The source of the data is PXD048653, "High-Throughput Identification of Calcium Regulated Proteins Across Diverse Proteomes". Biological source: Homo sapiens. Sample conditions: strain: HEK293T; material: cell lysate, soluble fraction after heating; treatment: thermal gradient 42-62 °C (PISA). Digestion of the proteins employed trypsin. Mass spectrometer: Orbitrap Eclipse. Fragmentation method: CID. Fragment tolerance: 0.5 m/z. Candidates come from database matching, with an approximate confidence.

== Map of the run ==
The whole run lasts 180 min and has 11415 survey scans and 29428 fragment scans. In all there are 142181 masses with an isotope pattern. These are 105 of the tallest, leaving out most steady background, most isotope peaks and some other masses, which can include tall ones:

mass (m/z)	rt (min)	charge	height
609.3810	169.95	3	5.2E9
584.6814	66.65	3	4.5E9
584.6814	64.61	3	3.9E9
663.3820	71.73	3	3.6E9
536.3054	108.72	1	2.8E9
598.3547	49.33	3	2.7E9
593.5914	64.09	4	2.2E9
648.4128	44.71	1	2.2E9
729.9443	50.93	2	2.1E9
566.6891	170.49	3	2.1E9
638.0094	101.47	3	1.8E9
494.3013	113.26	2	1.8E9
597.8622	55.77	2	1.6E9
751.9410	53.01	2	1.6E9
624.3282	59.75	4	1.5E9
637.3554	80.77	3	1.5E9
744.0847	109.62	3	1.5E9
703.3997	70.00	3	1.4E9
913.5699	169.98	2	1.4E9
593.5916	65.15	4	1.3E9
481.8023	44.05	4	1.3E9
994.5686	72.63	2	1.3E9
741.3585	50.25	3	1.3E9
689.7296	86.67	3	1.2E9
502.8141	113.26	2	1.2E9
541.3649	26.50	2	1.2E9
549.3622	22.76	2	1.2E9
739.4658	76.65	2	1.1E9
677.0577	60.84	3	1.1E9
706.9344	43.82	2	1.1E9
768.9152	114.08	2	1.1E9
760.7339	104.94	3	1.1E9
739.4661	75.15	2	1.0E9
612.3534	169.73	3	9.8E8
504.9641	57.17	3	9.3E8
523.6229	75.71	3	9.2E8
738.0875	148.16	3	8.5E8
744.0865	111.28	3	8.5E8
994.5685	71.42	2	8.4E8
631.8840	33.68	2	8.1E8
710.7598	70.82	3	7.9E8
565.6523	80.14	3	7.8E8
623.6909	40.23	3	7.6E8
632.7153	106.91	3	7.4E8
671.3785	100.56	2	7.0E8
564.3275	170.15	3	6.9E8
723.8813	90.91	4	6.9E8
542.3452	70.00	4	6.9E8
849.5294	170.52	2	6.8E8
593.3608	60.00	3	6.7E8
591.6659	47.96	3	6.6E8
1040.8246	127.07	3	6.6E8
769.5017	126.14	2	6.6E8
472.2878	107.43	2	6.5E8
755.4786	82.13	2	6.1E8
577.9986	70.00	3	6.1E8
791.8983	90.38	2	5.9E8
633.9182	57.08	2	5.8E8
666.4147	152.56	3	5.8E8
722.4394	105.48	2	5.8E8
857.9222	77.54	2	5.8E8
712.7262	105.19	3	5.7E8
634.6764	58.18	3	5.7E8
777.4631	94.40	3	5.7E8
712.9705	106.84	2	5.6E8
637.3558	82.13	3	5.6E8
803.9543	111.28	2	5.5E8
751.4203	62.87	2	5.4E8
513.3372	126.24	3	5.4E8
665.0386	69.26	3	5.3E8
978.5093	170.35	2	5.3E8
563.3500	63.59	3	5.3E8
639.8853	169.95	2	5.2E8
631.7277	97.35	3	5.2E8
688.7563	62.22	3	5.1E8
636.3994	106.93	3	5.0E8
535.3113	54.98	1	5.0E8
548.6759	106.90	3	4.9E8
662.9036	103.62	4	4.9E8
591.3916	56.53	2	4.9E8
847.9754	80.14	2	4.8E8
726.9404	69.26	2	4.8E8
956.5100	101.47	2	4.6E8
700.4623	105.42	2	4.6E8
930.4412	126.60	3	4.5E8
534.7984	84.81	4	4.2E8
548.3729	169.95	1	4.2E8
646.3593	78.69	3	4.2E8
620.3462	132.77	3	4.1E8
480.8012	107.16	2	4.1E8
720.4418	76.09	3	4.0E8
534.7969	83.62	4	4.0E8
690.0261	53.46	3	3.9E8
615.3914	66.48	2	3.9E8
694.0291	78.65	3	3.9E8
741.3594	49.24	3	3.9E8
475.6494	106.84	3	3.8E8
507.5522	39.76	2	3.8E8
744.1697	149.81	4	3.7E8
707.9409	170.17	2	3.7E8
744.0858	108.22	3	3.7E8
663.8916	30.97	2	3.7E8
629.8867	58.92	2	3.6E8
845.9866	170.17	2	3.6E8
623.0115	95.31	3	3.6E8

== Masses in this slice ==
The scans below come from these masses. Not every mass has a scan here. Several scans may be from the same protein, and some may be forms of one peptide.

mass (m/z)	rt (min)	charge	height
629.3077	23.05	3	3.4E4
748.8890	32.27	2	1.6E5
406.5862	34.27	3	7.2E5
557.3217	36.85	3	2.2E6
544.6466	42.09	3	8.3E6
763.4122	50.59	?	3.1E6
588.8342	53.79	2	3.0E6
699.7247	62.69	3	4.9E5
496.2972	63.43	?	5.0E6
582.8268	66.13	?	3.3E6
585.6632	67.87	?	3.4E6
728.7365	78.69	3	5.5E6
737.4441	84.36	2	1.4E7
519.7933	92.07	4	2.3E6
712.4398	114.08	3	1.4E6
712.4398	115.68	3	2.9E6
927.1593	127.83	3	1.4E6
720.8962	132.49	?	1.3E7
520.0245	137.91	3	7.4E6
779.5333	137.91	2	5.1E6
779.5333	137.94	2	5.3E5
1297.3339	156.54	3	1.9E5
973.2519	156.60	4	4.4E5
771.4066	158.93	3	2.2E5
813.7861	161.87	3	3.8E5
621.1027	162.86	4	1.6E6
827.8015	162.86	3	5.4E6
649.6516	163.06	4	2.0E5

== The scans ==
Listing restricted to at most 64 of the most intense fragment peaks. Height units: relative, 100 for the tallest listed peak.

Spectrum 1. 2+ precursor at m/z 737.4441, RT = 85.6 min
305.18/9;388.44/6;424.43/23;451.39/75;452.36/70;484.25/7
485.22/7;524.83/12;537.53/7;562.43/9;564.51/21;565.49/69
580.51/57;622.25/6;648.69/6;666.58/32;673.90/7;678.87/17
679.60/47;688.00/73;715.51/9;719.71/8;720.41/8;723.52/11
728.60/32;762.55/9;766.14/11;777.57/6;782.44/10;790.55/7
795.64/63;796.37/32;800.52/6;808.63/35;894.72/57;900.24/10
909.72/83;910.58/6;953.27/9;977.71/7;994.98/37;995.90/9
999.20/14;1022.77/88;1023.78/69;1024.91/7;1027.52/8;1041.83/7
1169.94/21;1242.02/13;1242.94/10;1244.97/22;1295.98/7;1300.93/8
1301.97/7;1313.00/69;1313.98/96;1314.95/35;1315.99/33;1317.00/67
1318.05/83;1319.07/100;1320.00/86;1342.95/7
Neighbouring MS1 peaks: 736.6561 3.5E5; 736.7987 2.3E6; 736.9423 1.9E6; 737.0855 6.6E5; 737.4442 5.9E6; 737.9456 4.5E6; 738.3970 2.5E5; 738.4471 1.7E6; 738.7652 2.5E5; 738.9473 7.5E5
Interpreted peaks:
m/z 451.39: y1 +K(tmtpro)
m/z 580.51: y2 +E
m/z 679.60: y3 +V
m/z 808.63: y4 +E
m/z 909.72: y5 +T
m/z 1022.77: y6 +I
m/z 565.49: b2 +(tmtpro)-FI
m/z 666.58: b3 +T
m/z 795.64: b4 +E
m/z 894.72: b5 +V
m/z 562.43: y2-18
m/z 790.55: y4-18
m/z 648.69: b3-18
m/z 777.57: b4-18
m/z 424.43: a1
m/z 537.53: a2
m/z 728.60: precursor-18^2
m/z 910.58: y5+i
Top candidate: (tmtpro)-FITEVEK(tmtpro)
Estimated confidence: 0.80
Could also be: (tmtpro)-FLTEVEK(tmtpro) (prob. 0.15)
The sequence fits with Ile and with Leu.

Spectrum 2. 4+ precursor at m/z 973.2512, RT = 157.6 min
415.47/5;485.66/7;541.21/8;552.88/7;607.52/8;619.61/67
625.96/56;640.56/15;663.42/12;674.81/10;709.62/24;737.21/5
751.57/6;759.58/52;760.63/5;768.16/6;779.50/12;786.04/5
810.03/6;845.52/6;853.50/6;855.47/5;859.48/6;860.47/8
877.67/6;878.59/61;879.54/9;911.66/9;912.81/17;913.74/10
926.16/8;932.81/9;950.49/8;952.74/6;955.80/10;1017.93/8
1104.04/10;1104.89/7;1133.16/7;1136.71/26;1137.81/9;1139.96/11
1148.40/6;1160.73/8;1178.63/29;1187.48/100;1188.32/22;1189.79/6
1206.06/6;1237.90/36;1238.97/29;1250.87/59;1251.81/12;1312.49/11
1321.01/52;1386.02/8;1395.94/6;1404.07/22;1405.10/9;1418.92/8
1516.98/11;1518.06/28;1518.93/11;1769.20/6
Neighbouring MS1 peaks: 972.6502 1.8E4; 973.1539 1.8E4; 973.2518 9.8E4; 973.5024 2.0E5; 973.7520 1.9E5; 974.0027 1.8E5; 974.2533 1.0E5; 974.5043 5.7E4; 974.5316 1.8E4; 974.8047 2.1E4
Interpreted peaks:
m/z 1237.90: y11
m/z 619.61: y11^2
m/z 1395.94: y13 +GT
m/z 912.81: y17^2
m/z 1017.93: y19^2 +PL
m/z 1187.48: y22^2 +PLE
m/z 1321.01: y25^2 +PAV
m/z 663.42: b4
m/z 878.59: b6 +SQ
m/z 1250.87: b9 +PQF
m/z 625.96: b9^2
m/z 674.81: b10^2 +P
m/z 1418.92: b11 +A
m/z 1518.06: b12 +V
m/z 759.58: b12^2
m/z 1133.16: b19^2
m/z 415.47: y3-18
m/z 952.74: y8-18
m/z 860.47: b6-18
m/z 879.54: b6+i
m/z 1238.97: y11+i
m/z 1251.81: b9+i
m/z 1518.93: b12+i
Top candidate: (tmtpro)-GDGESQPQFPAVPLEPLPTTEGTPGLPLQQAEER
Estimated confidence: 0.90

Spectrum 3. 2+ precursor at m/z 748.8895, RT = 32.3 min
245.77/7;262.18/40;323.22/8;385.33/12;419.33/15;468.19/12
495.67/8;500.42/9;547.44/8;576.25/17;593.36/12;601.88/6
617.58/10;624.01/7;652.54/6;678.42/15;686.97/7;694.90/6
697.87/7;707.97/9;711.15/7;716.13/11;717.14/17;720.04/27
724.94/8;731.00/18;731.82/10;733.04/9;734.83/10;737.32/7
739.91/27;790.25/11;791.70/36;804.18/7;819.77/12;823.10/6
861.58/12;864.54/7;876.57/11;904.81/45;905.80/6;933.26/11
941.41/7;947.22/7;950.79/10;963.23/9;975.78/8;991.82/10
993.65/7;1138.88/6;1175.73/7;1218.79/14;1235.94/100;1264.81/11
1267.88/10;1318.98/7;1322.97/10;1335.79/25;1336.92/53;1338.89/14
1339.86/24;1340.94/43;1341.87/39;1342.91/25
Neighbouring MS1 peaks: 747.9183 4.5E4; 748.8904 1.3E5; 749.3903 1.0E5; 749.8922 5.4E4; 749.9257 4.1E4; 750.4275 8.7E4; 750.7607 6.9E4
Interpreted peaks:
m/z 262.18: y2 +SR
m/z 593.36: y5 +SED
m/z 819.77: y7 +LI
m/z 950.79: y8 +M
m/z 419.33: b1 +(tmtpro)-N
m/z 547.44: b2 +Q
m/z 678.42: b3 +M
m/z 791.70: b4 +L
m/z 904.81: b5 +I
m/z 991.82: b6 +S
m/z 1235.94: b8 +ED
m/z 1322.97: b9 +S
m/z 1218.79: b8-17
m/z 739.91: precursor-18^2
m/z 905.80: b5+i
Top candidate: (tmtpro)-NQMLISEDSR
Estimated confidence: 0.99

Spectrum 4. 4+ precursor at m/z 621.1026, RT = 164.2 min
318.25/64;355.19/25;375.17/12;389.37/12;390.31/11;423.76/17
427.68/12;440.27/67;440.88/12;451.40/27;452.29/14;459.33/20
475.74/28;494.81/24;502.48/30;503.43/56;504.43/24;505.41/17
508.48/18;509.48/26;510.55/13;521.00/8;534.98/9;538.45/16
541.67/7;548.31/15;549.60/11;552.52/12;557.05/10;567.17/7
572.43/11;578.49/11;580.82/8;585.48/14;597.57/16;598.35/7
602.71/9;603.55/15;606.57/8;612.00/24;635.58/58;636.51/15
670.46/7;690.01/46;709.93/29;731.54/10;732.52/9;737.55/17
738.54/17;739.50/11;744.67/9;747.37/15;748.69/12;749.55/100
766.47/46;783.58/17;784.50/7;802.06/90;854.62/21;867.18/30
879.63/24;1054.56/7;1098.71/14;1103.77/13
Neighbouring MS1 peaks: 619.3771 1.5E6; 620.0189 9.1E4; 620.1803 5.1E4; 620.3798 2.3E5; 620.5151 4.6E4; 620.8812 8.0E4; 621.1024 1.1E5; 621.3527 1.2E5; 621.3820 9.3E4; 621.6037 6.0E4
Interpreted peaks:
m/z 451.40: y1 +K(tmtpro)
m/z 538.45: y2 +S
m/z 635.58: y3 +P
m/z 318.25: y3^2
m/z 879.63: y5 +PF
m/z 440.27: y5^2
m/z 690.01: y10^2
m/z 747.37: y11^2 +D
m/z 867.18: y14^2 +PAA
m/z 749.55: b4
m/z 1103.77: b8
m/z 709.93: b11^2 +PFA
m/z 766.47: b12^2 +L
m/z 802.06: b13^2 +A
m/z 731.54: b4-18
Top candidate: (tmtpro)-TTELPAADPFALAPFPSK(tmtpro)
Estimated confidence: 0.99

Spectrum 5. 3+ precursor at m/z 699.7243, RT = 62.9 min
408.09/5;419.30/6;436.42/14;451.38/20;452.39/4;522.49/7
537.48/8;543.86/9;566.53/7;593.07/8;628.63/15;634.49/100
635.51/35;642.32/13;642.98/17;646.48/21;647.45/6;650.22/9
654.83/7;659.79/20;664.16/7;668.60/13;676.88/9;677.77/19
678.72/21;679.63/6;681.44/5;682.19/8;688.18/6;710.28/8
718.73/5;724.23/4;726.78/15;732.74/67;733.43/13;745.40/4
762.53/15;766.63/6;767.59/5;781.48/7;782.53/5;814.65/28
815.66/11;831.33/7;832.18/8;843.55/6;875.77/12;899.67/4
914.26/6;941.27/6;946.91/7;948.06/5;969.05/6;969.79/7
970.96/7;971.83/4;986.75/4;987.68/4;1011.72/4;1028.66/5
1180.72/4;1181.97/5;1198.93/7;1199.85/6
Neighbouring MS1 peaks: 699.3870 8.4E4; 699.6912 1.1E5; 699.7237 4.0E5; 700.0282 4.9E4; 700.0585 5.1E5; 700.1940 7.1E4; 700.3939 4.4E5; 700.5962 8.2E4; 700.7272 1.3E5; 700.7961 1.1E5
Interpreted peaks:
m/z 537.48: y5
m/z 634.49: y6 +P
m/z 762.53: y7 +Q
m/z 899.67: y8 +H
m/z 986.75: y9 +S
m/z 642.32: y12^2 +PSL
m/z 726.78: y14^2 +PA
m/z 436.42: b1 +(tmtpro)-M
m/z 646.48: b3 +PL
m/z 814.65: b5 +PA
m/z 1198.93: b9
m/z 668.60: b10^2 +H
m/z 732.74: b11^2 +Q
m/z 659.79: b10-18^2
m/z 635.51: y6+i
m/z 647.45: b3+i
m/z 815.66: b5+i
m/z 1199.85: b9+i
Top candidate: (tmtpro)-MPLPAPSLSHQPPPAPR
Estimated confidence: 0.99

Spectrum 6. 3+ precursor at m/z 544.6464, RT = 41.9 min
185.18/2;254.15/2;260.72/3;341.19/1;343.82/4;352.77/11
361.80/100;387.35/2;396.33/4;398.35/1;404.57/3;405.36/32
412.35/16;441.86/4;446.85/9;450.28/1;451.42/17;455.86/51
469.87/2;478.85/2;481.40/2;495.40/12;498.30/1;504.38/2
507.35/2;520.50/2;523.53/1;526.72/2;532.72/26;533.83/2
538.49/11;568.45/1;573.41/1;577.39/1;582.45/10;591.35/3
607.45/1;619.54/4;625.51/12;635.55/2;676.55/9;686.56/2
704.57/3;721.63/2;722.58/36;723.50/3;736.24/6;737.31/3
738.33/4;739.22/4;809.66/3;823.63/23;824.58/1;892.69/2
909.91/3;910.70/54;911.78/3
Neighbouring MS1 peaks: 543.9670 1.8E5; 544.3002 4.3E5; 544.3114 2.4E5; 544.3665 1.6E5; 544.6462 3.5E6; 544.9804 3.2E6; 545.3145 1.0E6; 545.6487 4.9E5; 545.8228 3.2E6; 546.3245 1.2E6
Interpreted peaks:
m/z 451.42: y1 +K(tmtpro)
m/z 538.49: y2 +S
m/z 625.51: y3 +S
m/z 722.58: y4 +P
m/z 361.80: y4^2
m/z 809.66: y5 +S
m/z 405.36: y5^2
m/z 404.57: b1 +(tmtpro)-V
m/z 619.54: b4 +SGA
m/z 676.55: b5 +G
m/z 823.63: b6 +F
m/z 412.35: b6^2
m/z 910.70: b7 +S
m/z 455.86: b7^2
m/z 504.38: b8^2 +P
m/z 704.57: y4-18
m/z 396.33: y5-18^2
m/z 469.87: y6-18^2
m/z 892.69: b7-18
m/z 446.85: b7-18^2
m/z 495.40: b8-18^2
m/z 582.45: b10-18^2
m/z 723.50: y4+i
m/z 824.58: b6+i
m/z 911.78: b7+i
Top candidate: (tmtpro)-VSGAGFSPSSK(tmtpro)
Estimated confidence: 0.99

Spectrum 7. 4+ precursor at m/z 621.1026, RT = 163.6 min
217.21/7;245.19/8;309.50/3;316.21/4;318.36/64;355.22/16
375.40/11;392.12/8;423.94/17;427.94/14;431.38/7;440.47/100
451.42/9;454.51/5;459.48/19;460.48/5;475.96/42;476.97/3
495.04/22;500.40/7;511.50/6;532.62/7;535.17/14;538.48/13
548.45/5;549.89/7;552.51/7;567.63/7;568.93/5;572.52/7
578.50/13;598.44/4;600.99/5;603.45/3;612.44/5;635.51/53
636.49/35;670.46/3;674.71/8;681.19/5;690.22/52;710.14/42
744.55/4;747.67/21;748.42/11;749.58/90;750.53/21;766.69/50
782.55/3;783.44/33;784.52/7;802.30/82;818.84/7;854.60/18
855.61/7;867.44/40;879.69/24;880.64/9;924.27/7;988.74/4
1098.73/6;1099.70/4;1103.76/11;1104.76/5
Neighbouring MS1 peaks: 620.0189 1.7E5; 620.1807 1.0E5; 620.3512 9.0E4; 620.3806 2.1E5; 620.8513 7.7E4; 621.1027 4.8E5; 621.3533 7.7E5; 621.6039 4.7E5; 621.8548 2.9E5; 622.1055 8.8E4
The same precursor as scan 4. Recurring here: scan 4's y2, y3, y3^2, y5, y5^2, y10^2, y11^2 and y14^2.
Interpreted peaks:
m/z 451.42: y1 +K(tmtpro)
m/z 538.48: y2 +S
m/z 635.51: y3 +P
m/z 318.36: y3^2
m/z 782.55: y4 +F
m/z 879.69: y5 +P
m/z 440.47: y5^2
m/z 475.96: y6^2 +A
m/z 532.62: y7^2 +L
m/z 690.22: y10^2 +PFA
m/z 747.67: y11^2 +D
m/z 867.44: y14^2 +PAA
m/z 749.58: b4
m/z 375.40: b4^2
m/z 423.94: b5^2 +P
m/z 459.48: b6^2 +A
m/z 988.74: b7 +A
m/z 495.04: b7^2
m/z 1103.76: b8 +D
m/z 600.99: b9^2 +P
m/z 710.14: b11^2 +FA
m/z 766.69: b12^2 +L
m/z 802.30: b13^2 +A
m/z 750.53: b4+i
m/z 880.64: y5+i
m/z 1104.76: b8+i
Top candidate: (tmtpro)-TTELPAADPFALAPFPSK(tmtpro)
Estimated confidence: 0.99

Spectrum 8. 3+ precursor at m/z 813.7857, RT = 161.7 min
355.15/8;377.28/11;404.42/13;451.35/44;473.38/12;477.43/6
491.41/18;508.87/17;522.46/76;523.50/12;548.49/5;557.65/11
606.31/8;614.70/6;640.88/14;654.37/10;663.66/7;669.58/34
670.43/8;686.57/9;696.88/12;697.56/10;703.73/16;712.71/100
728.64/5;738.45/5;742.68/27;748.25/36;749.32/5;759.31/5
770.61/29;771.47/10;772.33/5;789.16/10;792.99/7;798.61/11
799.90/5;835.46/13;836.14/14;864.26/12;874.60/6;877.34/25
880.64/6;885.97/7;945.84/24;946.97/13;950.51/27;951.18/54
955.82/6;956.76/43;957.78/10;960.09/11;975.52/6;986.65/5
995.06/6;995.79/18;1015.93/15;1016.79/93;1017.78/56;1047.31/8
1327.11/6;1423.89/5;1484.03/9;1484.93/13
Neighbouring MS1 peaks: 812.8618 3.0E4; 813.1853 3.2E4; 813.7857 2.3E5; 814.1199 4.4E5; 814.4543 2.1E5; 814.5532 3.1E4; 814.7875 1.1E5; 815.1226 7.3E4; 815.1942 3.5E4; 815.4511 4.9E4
Interpreted peaks:
m/z 451.35: y1 +K(tmtpro)
m/z 522.46: y2 +A
m/z 669.58: y3 +F
m/z 770.61: y4 +T
m/z 956.76: y5 +W
m/z 1423.89: y9
m/z 712.71: y9^2
m/z 748.25: y10^2 +A
m/z 404.42: b1 +(tmtpro)-V
m/z 491.41: b2 +S
m/z 798.61: b5 +PPL
m/z 1016.79: b7 +M(ox)A
m/z 508.87: b7^2
m/z 557.65: b8^2 +P
m/z 606.31: b9^2 +P
m/z 1484.03: b11 +C(cam)I
m/z 742.68: b11^2
m/z 835.46: b12^2 +W
m/z 885.97: b13^2 +T
m/z 995.06: b15^2 +FA
m/z 703.73: y9-18^2
m/z 548.49: b8-18^2
m/z 877.34: b13-18^2
m/z 473.38: b2-18 or b6^2
m/z 523.50: y2+i
m/z 670.43: y3+i
m/z 771.47: y4+i
m/z 957.78: y5+i
m/z 1017.78: b7+i
Top candidate: (tmtpro)-VSPPLM(ox)APPC(cam)IWTFAK(tmtpro)
Estimated confidence: 0.99

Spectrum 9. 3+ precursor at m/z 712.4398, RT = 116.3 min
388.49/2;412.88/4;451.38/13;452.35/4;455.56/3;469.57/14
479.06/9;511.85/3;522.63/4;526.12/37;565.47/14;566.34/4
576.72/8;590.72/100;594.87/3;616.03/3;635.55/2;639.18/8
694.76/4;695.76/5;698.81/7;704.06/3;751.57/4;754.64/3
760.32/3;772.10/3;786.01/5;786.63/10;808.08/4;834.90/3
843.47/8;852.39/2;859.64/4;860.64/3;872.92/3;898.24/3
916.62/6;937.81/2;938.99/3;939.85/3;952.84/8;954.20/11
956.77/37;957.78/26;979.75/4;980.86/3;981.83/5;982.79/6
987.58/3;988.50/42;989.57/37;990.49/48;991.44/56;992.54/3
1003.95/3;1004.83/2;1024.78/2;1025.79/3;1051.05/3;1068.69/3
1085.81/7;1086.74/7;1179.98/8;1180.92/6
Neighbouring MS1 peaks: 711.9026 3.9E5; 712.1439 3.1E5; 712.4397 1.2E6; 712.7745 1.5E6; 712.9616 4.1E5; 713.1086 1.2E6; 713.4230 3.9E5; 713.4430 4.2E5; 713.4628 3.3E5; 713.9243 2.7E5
Interpreted peaks:
m/z 451.38: y1 +K(tmtpro)
m/z 565.47: y2 +N
m/z 859.64: y4 +FF
m/z 956.77: y5 +P
m/z 479.06: y5^2
m/z 1085.81: y6 +E
m/z 937.81: b3 +(tmtpro)-SK(tmtpro)L
m/z 469.57: b3^2
m/z 526.12: b4^2 +I
m/z 1179.98: b5 +E
m/z 590.72: b5^2
m/z 639.18: b6^2 +P
m/z 843.47: b9^2 +FFN
m/z 452.35: y1+i
m/z 566.34: y2+i
m/z 860.64: y4+i
m/z 957.78: y5+i
m/z 1180.92: b5+i
Top candidate: (tmtpro)-SK(tmtpro)LIEPFFNK(tmtpro)
Estimated confidence: 0.99

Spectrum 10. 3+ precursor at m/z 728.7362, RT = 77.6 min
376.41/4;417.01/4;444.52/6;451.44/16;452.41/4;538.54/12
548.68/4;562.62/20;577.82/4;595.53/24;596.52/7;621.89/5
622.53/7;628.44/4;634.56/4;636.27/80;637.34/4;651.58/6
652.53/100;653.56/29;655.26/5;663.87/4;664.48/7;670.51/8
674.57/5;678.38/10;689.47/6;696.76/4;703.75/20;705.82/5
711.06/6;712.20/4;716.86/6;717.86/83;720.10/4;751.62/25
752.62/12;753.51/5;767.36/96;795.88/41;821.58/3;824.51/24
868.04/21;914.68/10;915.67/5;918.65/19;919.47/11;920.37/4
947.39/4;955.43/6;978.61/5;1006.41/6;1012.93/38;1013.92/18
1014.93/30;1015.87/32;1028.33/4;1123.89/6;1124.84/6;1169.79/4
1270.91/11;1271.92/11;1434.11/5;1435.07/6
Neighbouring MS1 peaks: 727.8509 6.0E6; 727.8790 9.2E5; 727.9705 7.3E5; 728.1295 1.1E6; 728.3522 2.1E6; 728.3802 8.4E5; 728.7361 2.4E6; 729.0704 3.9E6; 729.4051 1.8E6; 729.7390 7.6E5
Interpreted peaks:
m/z 451.44: y1 +K(tmtpro)
m/z 538.54: y2 +S
m/z 595.53: y3 +G
m/z 652.53: y4 +G
m/z 751.62: y5 +V
m/z 376.41: y5^2
m/z 914.68: y6 +Y
m/z 703.75: b3 +(tmtpro)-RLE
m/z 417.01: b4^2 +E
m/z 1123.89: b7 +YGA
m/z 562.62: b7^2
m/z 1270.91: b8 +F
m/z 636.27: b8^2
m/z 717.86: b9^2 +Y
m/z 767.36: b10^2 +V
m/z 795.88: b11^2 +G
m/z 634.56: y4-18
m/z 978.61: b5-17
m/z 452.41: y1+i
m/z 596.52: y3+i
m/z 653.56: y4+i
m/z 752.62: y5+i
m/z 915.67: y6+i
m/z 1124.84: b7+i
Top candidate: (tmtpro)-RLEEYGAFYVGGSK(tmtpro)
Estimated confidence: 0.99

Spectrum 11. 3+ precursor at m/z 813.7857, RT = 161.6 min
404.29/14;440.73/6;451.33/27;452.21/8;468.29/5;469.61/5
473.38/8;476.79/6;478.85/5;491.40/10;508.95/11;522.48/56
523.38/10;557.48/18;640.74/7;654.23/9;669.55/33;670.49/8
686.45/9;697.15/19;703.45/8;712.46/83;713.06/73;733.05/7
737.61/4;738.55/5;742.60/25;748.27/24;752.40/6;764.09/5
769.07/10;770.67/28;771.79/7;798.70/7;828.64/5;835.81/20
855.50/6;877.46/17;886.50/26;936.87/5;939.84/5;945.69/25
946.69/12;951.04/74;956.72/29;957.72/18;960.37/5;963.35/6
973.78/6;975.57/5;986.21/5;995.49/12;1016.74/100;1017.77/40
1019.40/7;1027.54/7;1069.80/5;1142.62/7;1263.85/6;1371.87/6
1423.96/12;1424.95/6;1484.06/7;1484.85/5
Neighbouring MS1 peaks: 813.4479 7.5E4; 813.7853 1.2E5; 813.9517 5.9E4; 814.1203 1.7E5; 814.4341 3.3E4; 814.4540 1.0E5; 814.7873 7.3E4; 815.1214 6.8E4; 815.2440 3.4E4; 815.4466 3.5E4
Same precursor as scan 8 and at about the same time. The peaks in common include that scan's b15^2, y1, y2, y3, y5, y9, y9^2 and y10^2.
Interpreted peaks:
m/z 451.33: y1 +K(tmtpro)
m/z 522.48: y2 +A
m/z 669.55: y3 +F
m/z 956.72: y5 +WT
m/z 478.85: y5^2
m/z 1069.80: y6 +I
m/z 1423.96: y9 +PPC(cam)
m/z 712.46: y9^2
m/z 748.27: y10^2 +A
m/z 404.29: b1 +(tmtpro)-V
m/z 491.40: b2 +S
m/z 798.70: b5 +PPL
m/z 945.69: b6 +M(ox)
m/z 1016.74: b7 +A
m/z 508.95: b7^2
m/z 557.48: b8^2 +P
m/z 1484.06: b11 +PC(cam)I
m/z 742.60: b11^2
m/z 835.81: b12^2 +W
m/z 995.49: b15^2 +TFA
m/z 473.38: b2-18
m/z 986.21: b15-18^2
m/z 770.67: y4 or a5
m/z 452.21: y1+i
m/z 523.38: y2+i
m/z 670.49: y3+i
m/z 946.69: b6+i
m/z 957.72: y5+i
m/z 1017.77: b7+i
m/z 1424.95: y9+i
Top candidate: (tmtpro)-VSPPLM(ox)APPC(cam)IWTFAK(tmtpro)
Estimated confidence: 0.99

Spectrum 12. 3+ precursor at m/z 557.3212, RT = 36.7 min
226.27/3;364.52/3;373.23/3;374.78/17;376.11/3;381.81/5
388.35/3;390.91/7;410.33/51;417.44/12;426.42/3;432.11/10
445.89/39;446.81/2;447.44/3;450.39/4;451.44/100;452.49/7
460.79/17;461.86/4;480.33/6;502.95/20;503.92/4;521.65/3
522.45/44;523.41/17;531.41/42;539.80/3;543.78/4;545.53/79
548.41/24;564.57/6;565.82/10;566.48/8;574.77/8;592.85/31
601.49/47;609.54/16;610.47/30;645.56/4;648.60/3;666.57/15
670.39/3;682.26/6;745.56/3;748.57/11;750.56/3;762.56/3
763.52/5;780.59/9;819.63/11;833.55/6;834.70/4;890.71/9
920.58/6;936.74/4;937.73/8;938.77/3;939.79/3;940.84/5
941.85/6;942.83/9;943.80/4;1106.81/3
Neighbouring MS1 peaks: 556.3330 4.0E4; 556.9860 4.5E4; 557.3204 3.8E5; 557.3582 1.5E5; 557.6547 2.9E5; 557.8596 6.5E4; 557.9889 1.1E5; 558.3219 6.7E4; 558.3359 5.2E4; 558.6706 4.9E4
Interpreted peaks:
m/z 451.44: y1 +K(tmtpro)
m/z 226.27: y1^2
m/z 522.45: y2 +A
m/z 609.54: y3 +S
m/z 666.57: y4 +G
m/z 780.59: y5 +N
m/z 390.91: y5^2
m/z 426.42: y6^2 +A
m/z 748.57: b4
m/z 819.63: b5 +A
m/z 410.33: b5^2
m/z 890.71: b6 +A
m/z 445.89: b6^2
m/z 502.95: b7^2 +N
m/z 531.41: b8^2 +G
m/z 610.47: b10^2 +SA
m/z 762.56: y5-18
m/z 763.52: y5-17
m/z 833.55: y6-18
m/z 417.44: y6-18^2
m/z 601.49: b10-18^2
m/z 452.49: y1+i
m/z 834.70: y6-18+i
Top candidate: (tmtpro)-AFPQAANGSAK(tmtpro)
Estimated confidence: 0.99

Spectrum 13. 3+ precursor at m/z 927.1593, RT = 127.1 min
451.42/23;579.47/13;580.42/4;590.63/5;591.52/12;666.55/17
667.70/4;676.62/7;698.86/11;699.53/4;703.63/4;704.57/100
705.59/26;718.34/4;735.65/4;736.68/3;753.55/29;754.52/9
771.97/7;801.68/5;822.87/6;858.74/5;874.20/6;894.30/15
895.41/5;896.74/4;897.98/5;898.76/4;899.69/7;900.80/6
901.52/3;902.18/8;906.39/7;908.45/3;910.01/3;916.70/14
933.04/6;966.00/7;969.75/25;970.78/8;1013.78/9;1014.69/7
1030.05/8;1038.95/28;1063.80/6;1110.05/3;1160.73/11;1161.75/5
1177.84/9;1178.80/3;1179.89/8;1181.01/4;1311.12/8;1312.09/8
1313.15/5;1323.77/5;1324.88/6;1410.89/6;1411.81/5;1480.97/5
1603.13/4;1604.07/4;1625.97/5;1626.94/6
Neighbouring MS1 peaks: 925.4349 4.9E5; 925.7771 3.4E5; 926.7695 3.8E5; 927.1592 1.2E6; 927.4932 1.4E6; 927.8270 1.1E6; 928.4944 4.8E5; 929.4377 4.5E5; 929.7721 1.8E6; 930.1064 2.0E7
Interpreted peaks:
m/z 451.42: y1 +K(tmtpro)
m/z 579.47: y2 +Q
m/z 666.55: y3 +S
m/z 753.55: y4 +S
m/z 916.70: y5 +Y
m/z 1063.80: y6 +F
m/z 1177.84: y7 +N
m/z 1038.95: y15^2
m/z 591.52: b3 +(tmtpro)-TGQ
m/z 704.57: b4 +I
m/z 801.68: b5 +P
m/z 969.75: b7 +PA
m/z 1179.89: b9 +PI
m/z 590.63: b9^2
m/z 1603.13: b12 +MYE
m/z 899.69: y5-17
m/z 1160.73: y7-17
m/z 676.62: a4
m/z 580.42: y2+i
m/z 667.70: y3+i
m/z 705.59: b4+i
m/z 754.52: y4+i
m/z 970.78: b7+i
m/z 1161.75: y7-17+i
m/z 1181.01: b9+i
m/z 1604.07: b12+i
Top candidate: (tmtpro)-TGQIPPAPIMYENFYSSQK(tmtpro)
Estimated confidence: 0.99

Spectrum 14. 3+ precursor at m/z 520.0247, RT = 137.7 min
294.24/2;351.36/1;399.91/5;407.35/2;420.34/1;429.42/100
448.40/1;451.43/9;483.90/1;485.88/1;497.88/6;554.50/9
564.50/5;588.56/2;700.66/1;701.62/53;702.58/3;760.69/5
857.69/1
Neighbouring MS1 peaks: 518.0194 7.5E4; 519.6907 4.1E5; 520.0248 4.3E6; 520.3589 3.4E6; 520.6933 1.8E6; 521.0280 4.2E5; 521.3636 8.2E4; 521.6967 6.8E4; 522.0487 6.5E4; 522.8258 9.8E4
Interpreted peaks:
m/z 451.43: y1 +K(tmtpro)
m/z 564.50: y2 +L
m/z 760.69: y4 +PV
m/z 857.69: y5 +P
m/z 429.42: y5^2
m/z 588.56: b3 +(tmtpro)-VAL
m/z 701.62: b4 +L
m/z 399.91: b5^2 +P
m/z 497.88: b7^2 +PV
m/z 554.50: b8^2 +L
m/z 702.58: b4+i
Top candidate: (tmtpro)-VALLPPVLK(tmtpro)
Estimated confidence: 0.99

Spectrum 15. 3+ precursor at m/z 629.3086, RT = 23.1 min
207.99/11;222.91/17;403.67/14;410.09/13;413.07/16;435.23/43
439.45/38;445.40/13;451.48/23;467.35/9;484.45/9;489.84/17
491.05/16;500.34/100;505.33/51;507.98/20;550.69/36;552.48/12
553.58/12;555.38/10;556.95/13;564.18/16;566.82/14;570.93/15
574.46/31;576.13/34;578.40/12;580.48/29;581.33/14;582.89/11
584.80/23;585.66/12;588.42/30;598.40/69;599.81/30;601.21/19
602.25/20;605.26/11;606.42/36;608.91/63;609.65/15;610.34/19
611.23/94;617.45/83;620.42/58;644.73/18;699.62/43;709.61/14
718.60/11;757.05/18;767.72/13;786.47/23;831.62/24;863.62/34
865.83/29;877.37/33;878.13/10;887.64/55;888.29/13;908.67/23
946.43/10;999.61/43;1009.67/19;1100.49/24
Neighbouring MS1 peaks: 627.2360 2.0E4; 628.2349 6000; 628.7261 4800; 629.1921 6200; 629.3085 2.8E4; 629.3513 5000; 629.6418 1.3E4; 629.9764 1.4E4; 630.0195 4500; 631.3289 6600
Interpreted peaks:
m/z 445.40: y4
m/z 574.46: y5 +E
m/z 831.62: y8 +GSI
m/z 999.61: y10 +PA
m/z 500.34: y10^2
m/z 550.69: y11^2 +T
m/z 699.62: b3 +(tmtpro)-C(cam)M(ox)S
m/z 786.47: b4 +S
m/z 887.64: b5 +T
m/z 556.95: b8^2 +PAG
m/z 757.05: b12^2
Top candidate: (tmtpro)-C(cam)M(ox)SSTPAGSIEAQAR
Estimated confidence: 0.85

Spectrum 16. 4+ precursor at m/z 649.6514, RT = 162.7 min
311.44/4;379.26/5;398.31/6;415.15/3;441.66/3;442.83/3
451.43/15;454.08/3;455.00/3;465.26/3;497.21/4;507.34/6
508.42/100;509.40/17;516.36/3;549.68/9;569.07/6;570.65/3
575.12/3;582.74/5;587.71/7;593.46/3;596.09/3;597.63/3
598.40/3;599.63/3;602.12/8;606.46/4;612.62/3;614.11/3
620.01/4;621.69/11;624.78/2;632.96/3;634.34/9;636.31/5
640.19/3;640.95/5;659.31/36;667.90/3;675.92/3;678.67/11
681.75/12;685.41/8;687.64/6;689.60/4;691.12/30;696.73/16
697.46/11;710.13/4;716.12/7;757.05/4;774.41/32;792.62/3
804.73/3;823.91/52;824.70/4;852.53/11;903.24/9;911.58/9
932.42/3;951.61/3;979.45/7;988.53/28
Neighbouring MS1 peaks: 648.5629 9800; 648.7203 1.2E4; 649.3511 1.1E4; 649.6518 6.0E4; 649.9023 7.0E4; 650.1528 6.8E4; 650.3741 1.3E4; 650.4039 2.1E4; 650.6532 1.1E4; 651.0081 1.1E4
Interpreted peaks:
m/z 451.43: y1 +K(tmtpro)
m/z 508.42: y2 +G
m/z 621.69: y3 +I
m/z 678.67: y4 +G
m/z 792.62: y5 +N
m/z 774.41: b12^2
m/z 823.91: b13^2 +V
m/z 852.53: b14^2 +G
m/z 988.53: b17^2 +TNG
m/z 509.40: y2+i
Top candidate: (tmtpro)-LPIPRPGEVLGLVGTNGIGK(tmtpro)
Estimated confidence: 0.99

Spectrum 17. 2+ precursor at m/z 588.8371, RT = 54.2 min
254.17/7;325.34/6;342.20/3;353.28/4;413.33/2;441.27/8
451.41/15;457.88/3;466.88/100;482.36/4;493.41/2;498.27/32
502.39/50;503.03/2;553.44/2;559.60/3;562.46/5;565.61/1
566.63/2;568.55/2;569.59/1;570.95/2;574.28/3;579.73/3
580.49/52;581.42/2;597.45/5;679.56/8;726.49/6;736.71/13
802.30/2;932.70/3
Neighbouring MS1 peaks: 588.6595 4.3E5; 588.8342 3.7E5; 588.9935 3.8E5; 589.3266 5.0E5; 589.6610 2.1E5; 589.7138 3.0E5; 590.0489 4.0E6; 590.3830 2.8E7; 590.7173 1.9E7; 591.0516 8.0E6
Interpreted peaks:
m/z 451.41: y1 +K(tmtpro)
m/z 679.56: y3 +VE
m/z 736.71: y4 +G
m/z 932.70: y6 +PV
m/z 466.88: y6^2
m/z 502.39: y7^2 +A
m/z 342.20: b3 +(ac)-MAP
m/z 441.27: b4 +V
m/z 498.27: b5 +G
m/z 597.45: b6 +V
m/z 726.49: b7 +E
m/z 562.46: y2-18
m/z 457.88: y6-18^2
m/z 413.33: a4
Top candidate: (ac)-MAPVGVEK(tmtpro)
Estimated confidence: 0.90

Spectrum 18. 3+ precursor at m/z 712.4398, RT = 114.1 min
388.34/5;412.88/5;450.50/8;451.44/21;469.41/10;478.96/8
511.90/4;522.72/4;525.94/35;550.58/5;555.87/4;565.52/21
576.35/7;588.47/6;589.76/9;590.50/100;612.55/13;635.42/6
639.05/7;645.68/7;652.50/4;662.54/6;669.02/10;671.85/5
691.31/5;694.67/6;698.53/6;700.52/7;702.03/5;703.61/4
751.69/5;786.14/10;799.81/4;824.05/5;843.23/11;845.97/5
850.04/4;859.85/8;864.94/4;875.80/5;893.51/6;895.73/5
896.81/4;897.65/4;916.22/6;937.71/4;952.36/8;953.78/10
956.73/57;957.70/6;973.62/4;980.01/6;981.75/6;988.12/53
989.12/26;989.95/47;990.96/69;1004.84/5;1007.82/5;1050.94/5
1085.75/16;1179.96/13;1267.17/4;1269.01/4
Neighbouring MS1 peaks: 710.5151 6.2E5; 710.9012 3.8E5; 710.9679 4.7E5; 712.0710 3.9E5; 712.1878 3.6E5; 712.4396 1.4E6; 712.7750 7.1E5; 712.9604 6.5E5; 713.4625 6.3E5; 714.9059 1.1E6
Same precursor as scan 9, but 2 min earlier. Shared peaks include that scan's b5^2, b6^2, b9^2, y1, y2, y5, y5^2 and y6.
Interpreted peaks:
m/z 451.44: y1 +K(tmtpro)
m/z 565.52: y2 +N
m/z 956.73: y5 +PFF
m/z 478.96: y5^2
m/z 1085.75: y6 +E
m/z 412.88: b2^2 +(tmtpro)-SK(tmtpro)
m/z 937.71: b3 +L
m/z 469.41: b3^2
m/z 1050.94: b4 +I
m/z 525.94: b4^2
m/z 1179.96: b5 +E
m/z 590.50: b5^2
m/z 639.05: b6^2 +P
m/z 786.14: b8^2 +FF
m/z 843.23: b9^2 +N
m/z 957.70: y5+i
Top candidate: (tmtpro)-SK(tmtpro)LIEPFFNK(tmtpro)
Estimated confidence: 0.99

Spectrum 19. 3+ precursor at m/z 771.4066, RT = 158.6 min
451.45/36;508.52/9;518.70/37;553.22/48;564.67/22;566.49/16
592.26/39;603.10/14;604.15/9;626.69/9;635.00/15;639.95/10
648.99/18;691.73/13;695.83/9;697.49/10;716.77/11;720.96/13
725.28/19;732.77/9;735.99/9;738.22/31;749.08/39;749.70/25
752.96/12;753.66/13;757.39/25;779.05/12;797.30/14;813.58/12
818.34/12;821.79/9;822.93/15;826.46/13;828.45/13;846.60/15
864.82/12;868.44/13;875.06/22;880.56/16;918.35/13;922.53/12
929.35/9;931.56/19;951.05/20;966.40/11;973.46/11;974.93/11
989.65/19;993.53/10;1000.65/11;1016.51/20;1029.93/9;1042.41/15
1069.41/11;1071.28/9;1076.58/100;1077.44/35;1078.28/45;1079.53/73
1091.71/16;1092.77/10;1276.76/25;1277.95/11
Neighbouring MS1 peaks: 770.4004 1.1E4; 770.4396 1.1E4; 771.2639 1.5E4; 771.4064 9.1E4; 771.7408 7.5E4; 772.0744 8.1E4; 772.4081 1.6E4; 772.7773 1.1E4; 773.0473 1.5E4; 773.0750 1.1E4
Interpreted peaks:
m/z 553.22: y4
m/z 451.45: y7^2 +SFD
m/z 1016.51: y8 +N
m/z 1276.76: y10 +FL
m/z 592.26: b5^2
m/z 648.99: b6^2 +L
m/z 749.70: b8^2 +NS
m/z 880.56: b10^2 +FD
m/z 989.65: b12^2 +MS
m/z 1277.95: y10+i
Top candidate: (tmtpro)-K(tmtpro)IADFLNSFDMSC(cam)R
Estimated confidence: 0.99

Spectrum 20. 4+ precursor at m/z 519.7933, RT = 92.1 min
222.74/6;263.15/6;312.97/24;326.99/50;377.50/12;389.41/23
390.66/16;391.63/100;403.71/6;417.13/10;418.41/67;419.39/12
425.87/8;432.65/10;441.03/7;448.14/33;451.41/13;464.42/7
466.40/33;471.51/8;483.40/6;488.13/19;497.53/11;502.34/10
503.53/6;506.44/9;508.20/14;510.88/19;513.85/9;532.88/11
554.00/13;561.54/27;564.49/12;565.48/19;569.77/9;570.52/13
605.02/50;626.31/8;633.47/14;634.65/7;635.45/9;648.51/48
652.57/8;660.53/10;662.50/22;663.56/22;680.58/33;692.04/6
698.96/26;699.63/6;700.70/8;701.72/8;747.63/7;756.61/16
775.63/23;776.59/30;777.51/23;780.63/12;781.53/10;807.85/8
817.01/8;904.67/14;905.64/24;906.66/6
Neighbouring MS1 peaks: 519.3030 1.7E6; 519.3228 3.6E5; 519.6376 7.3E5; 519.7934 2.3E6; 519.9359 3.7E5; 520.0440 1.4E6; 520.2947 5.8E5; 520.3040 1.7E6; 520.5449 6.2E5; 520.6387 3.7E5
Interpreted peaks:
m/z 222.74: y3^2 +LRR
m/z 464.42: y7^2
m/z 532.88: y8^2 +H
m/z 561.54: y9^2 +G
m/z 605.02: y10^2 +S
m/z 403.71: y10^3
m/z 648.51: y11^2 +S
m/z 698.96: y12^2 +T
m/z 466.40: y12^3
m/z 756.61: y13^2 +D
m/z 554.00: y14^3 +F
m/z 418.41: b1 +(tmtpro)-I
m/z 565.48: b2 +F
m/z 680.58: b3 +D
m/z 817.01: b12^2
m/z 747.63: y13-18^2
m/z 662.50: b3-18
m/z 652.57: a3
m/z 419.39: b1+i
Top candidate: (tmtpro)-IFDTSSGHLIQELRR
Estimated confidence: 0.99

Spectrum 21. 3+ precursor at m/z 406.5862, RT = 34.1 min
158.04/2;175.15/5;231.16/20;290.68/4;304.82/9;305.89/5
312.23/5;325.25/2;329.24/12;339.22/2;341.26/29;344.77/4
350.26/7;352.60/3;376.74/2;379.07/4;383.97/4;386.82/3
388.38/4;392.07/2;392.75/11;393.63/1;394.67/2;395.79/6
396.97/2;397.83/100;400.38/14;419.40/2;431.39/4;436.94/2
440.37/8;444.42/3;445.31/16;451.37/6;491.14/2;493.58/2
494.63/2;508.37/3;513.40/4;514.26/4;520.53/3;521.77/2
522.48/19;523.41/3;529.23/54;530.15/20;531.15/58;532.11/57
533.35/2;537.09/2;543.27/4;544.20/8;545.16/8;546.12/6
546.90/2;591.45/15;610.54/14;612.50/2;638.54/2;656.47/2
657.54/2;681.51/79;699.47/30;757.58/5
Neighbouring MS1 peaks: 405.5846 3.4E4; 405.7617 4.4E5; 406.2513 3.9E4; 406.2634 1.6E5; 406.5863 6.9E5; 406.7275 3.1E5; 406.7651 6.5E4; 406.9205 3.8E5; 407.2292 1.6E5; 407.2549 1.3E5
Interpreted peaks:
m/z 175.15: y1 +R
m/z 329.24: y3 +PG
m/z 400.38: y4 +A
m/z 513.40: y5 +L
m/z 610.54: y6 +P
m/z 757.58: y7 +F
m/z 231.16: b1^2 +(tmtpro)-R
m/z 304.82: b2^2 +F
m/z 445.31: b5^2 +PLA
m/z 522.48: b7^2 +PG
m/z 312.23: y3-17
m/z 591.45: b2-17
Top candidate: (tmtpro)-RFPLAPGR
Estimated confidence: 0.99

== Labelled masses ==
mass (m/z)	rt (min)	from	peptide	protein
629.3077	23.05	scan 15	(tmtpro)-C(cam)M(ox)SSTPAGSIEAQAR	PTK7
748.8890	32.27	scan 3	(tmtpro)-NQMLISEDSR	PTK7
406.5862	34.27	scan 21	(tmtpro)-RFPLAPGR	DPH2
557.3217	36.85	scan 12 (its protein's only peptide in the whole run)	(tmtpro)-AFPQAANGSAK(tmtpro)	LYPLA2 (rests on one peptide)
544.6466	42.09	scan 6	(tmtpro)-VSGAGFSPSSK(tmtpro)	TNKS1BP1
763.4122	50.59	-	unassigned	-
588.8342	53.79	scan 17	(ac)-MAPVGVEK(tmtpro)	DYNC1LI2
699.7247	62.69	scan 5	(tmtpro)-MPLPAPSLSHQPPPAPR	YLPM1
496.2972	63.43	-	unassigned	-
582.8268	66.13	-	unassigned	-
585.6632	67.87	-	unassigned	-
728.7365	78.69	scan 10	(tmtpro)-RLEEYGAFYVGGSK(tmtpro)	DPH2
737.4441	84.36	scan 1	(tmtpro)-FITEVEK(tmtpro) (I or L uncertain)	YLPM1 (or a close relative)
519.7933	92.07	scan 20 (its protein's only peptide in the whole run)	(tmtpro)-IFDTSSGHLIQELRR	WDR45B (rests on one peptide)
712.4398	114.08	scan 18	(tmtpro)-SK(tmtpro)LIEPFFNK(tmtpro)	PARN
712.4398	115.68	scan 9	(tmtpro)-SK(tmtpro)LIEPFFNK(tmtpro)	PARN
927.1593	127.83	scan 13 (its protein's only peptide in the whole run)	(tmtpro)-TGQIPPAPIMYENFYSSQK(tmtpro)	PSTPIP2 (rests on one peptide)
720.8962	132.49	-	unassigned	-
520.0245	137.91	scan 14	(tmtpro)-VALLPPVLK(tmtpro)	CARMIL1
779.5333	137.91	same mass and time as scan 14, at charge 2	(tmtpro)-VALLPPVLK(tmtpro)	CARMIL1
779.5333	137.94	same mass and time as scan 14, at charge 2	(tmtpro)-VALLPPVLK(tmtpro)	CARMIL1
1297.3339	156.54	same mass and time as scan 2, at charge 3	(tmtpro)-GDGESQPQFPAVPLEPLPTTEGTPGLPLQQAEER	TNKS1BP1
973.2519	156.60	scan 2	(tmtpro)-GDGESQPQFPAVPLEPLPTTEGTPGLPLQQAEER	TNKS1BP1
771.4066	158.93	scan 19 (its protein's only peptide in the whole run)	(tmtpro)-K(tmtpro)IADFLNSFDMSC(cam)R	BRK1 (rests on one peptide)
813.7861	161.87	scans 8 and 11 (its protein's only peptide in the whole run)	(tmtpro)-VSPPLM(ox)APPC(cam)IWTFAK(tmtpro)	TMED8 (rests on one peptide)
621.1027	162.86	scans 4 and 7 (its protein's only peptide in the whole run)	(tmtpro)-TTELPAADPFALAPFPSK(tmtpro)	Uncharacterized protein FLJ45252 (Q6ZSR9) (rests on one peptide)
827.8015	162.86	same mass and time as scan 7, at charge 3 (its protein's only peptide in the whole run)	(tmtpro)-TTELPAADPFALAPFPSK(tmtpro)	Uncharacterized protein FLJ45252 (Q6ZSR9) (rests on one peptide)
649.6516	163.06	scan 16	(tmtpro)-LPIPRPGEVLGLVGTNGIGK(tmtpro)	ABCE1

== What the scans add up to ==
- Scans 1 and 5: 2 peptides of YLP motif-containing protein 1 (YLPM1, P49750). These scans cover residues 1793-1809 and 1875-1881 of its 2146 residues. 1 of the peptides could also come from a close relative.
- Scans 2 and 6: 2 peptides of 182 kDa tankyrase-1-binding protein (TNKS1BP1, Q9C0C2). These scans cover residues 556-589 and 1132-1142 of its 1729 residues.
- Scans 3 and 15: 2 peptides of Inactive tyrosine-protein kinase 7 (PTK7, Q13308). These scans cover residues 448-457 and 481-495 of its 1070 residues.
- Scans 10 and 21: 2 peptides of 2-(3-amino-3-carboxypropyl)histidine synthase subunit 2 (DPH2, Q9BQC3). These scans cover residues 202-223 of its 489 residues.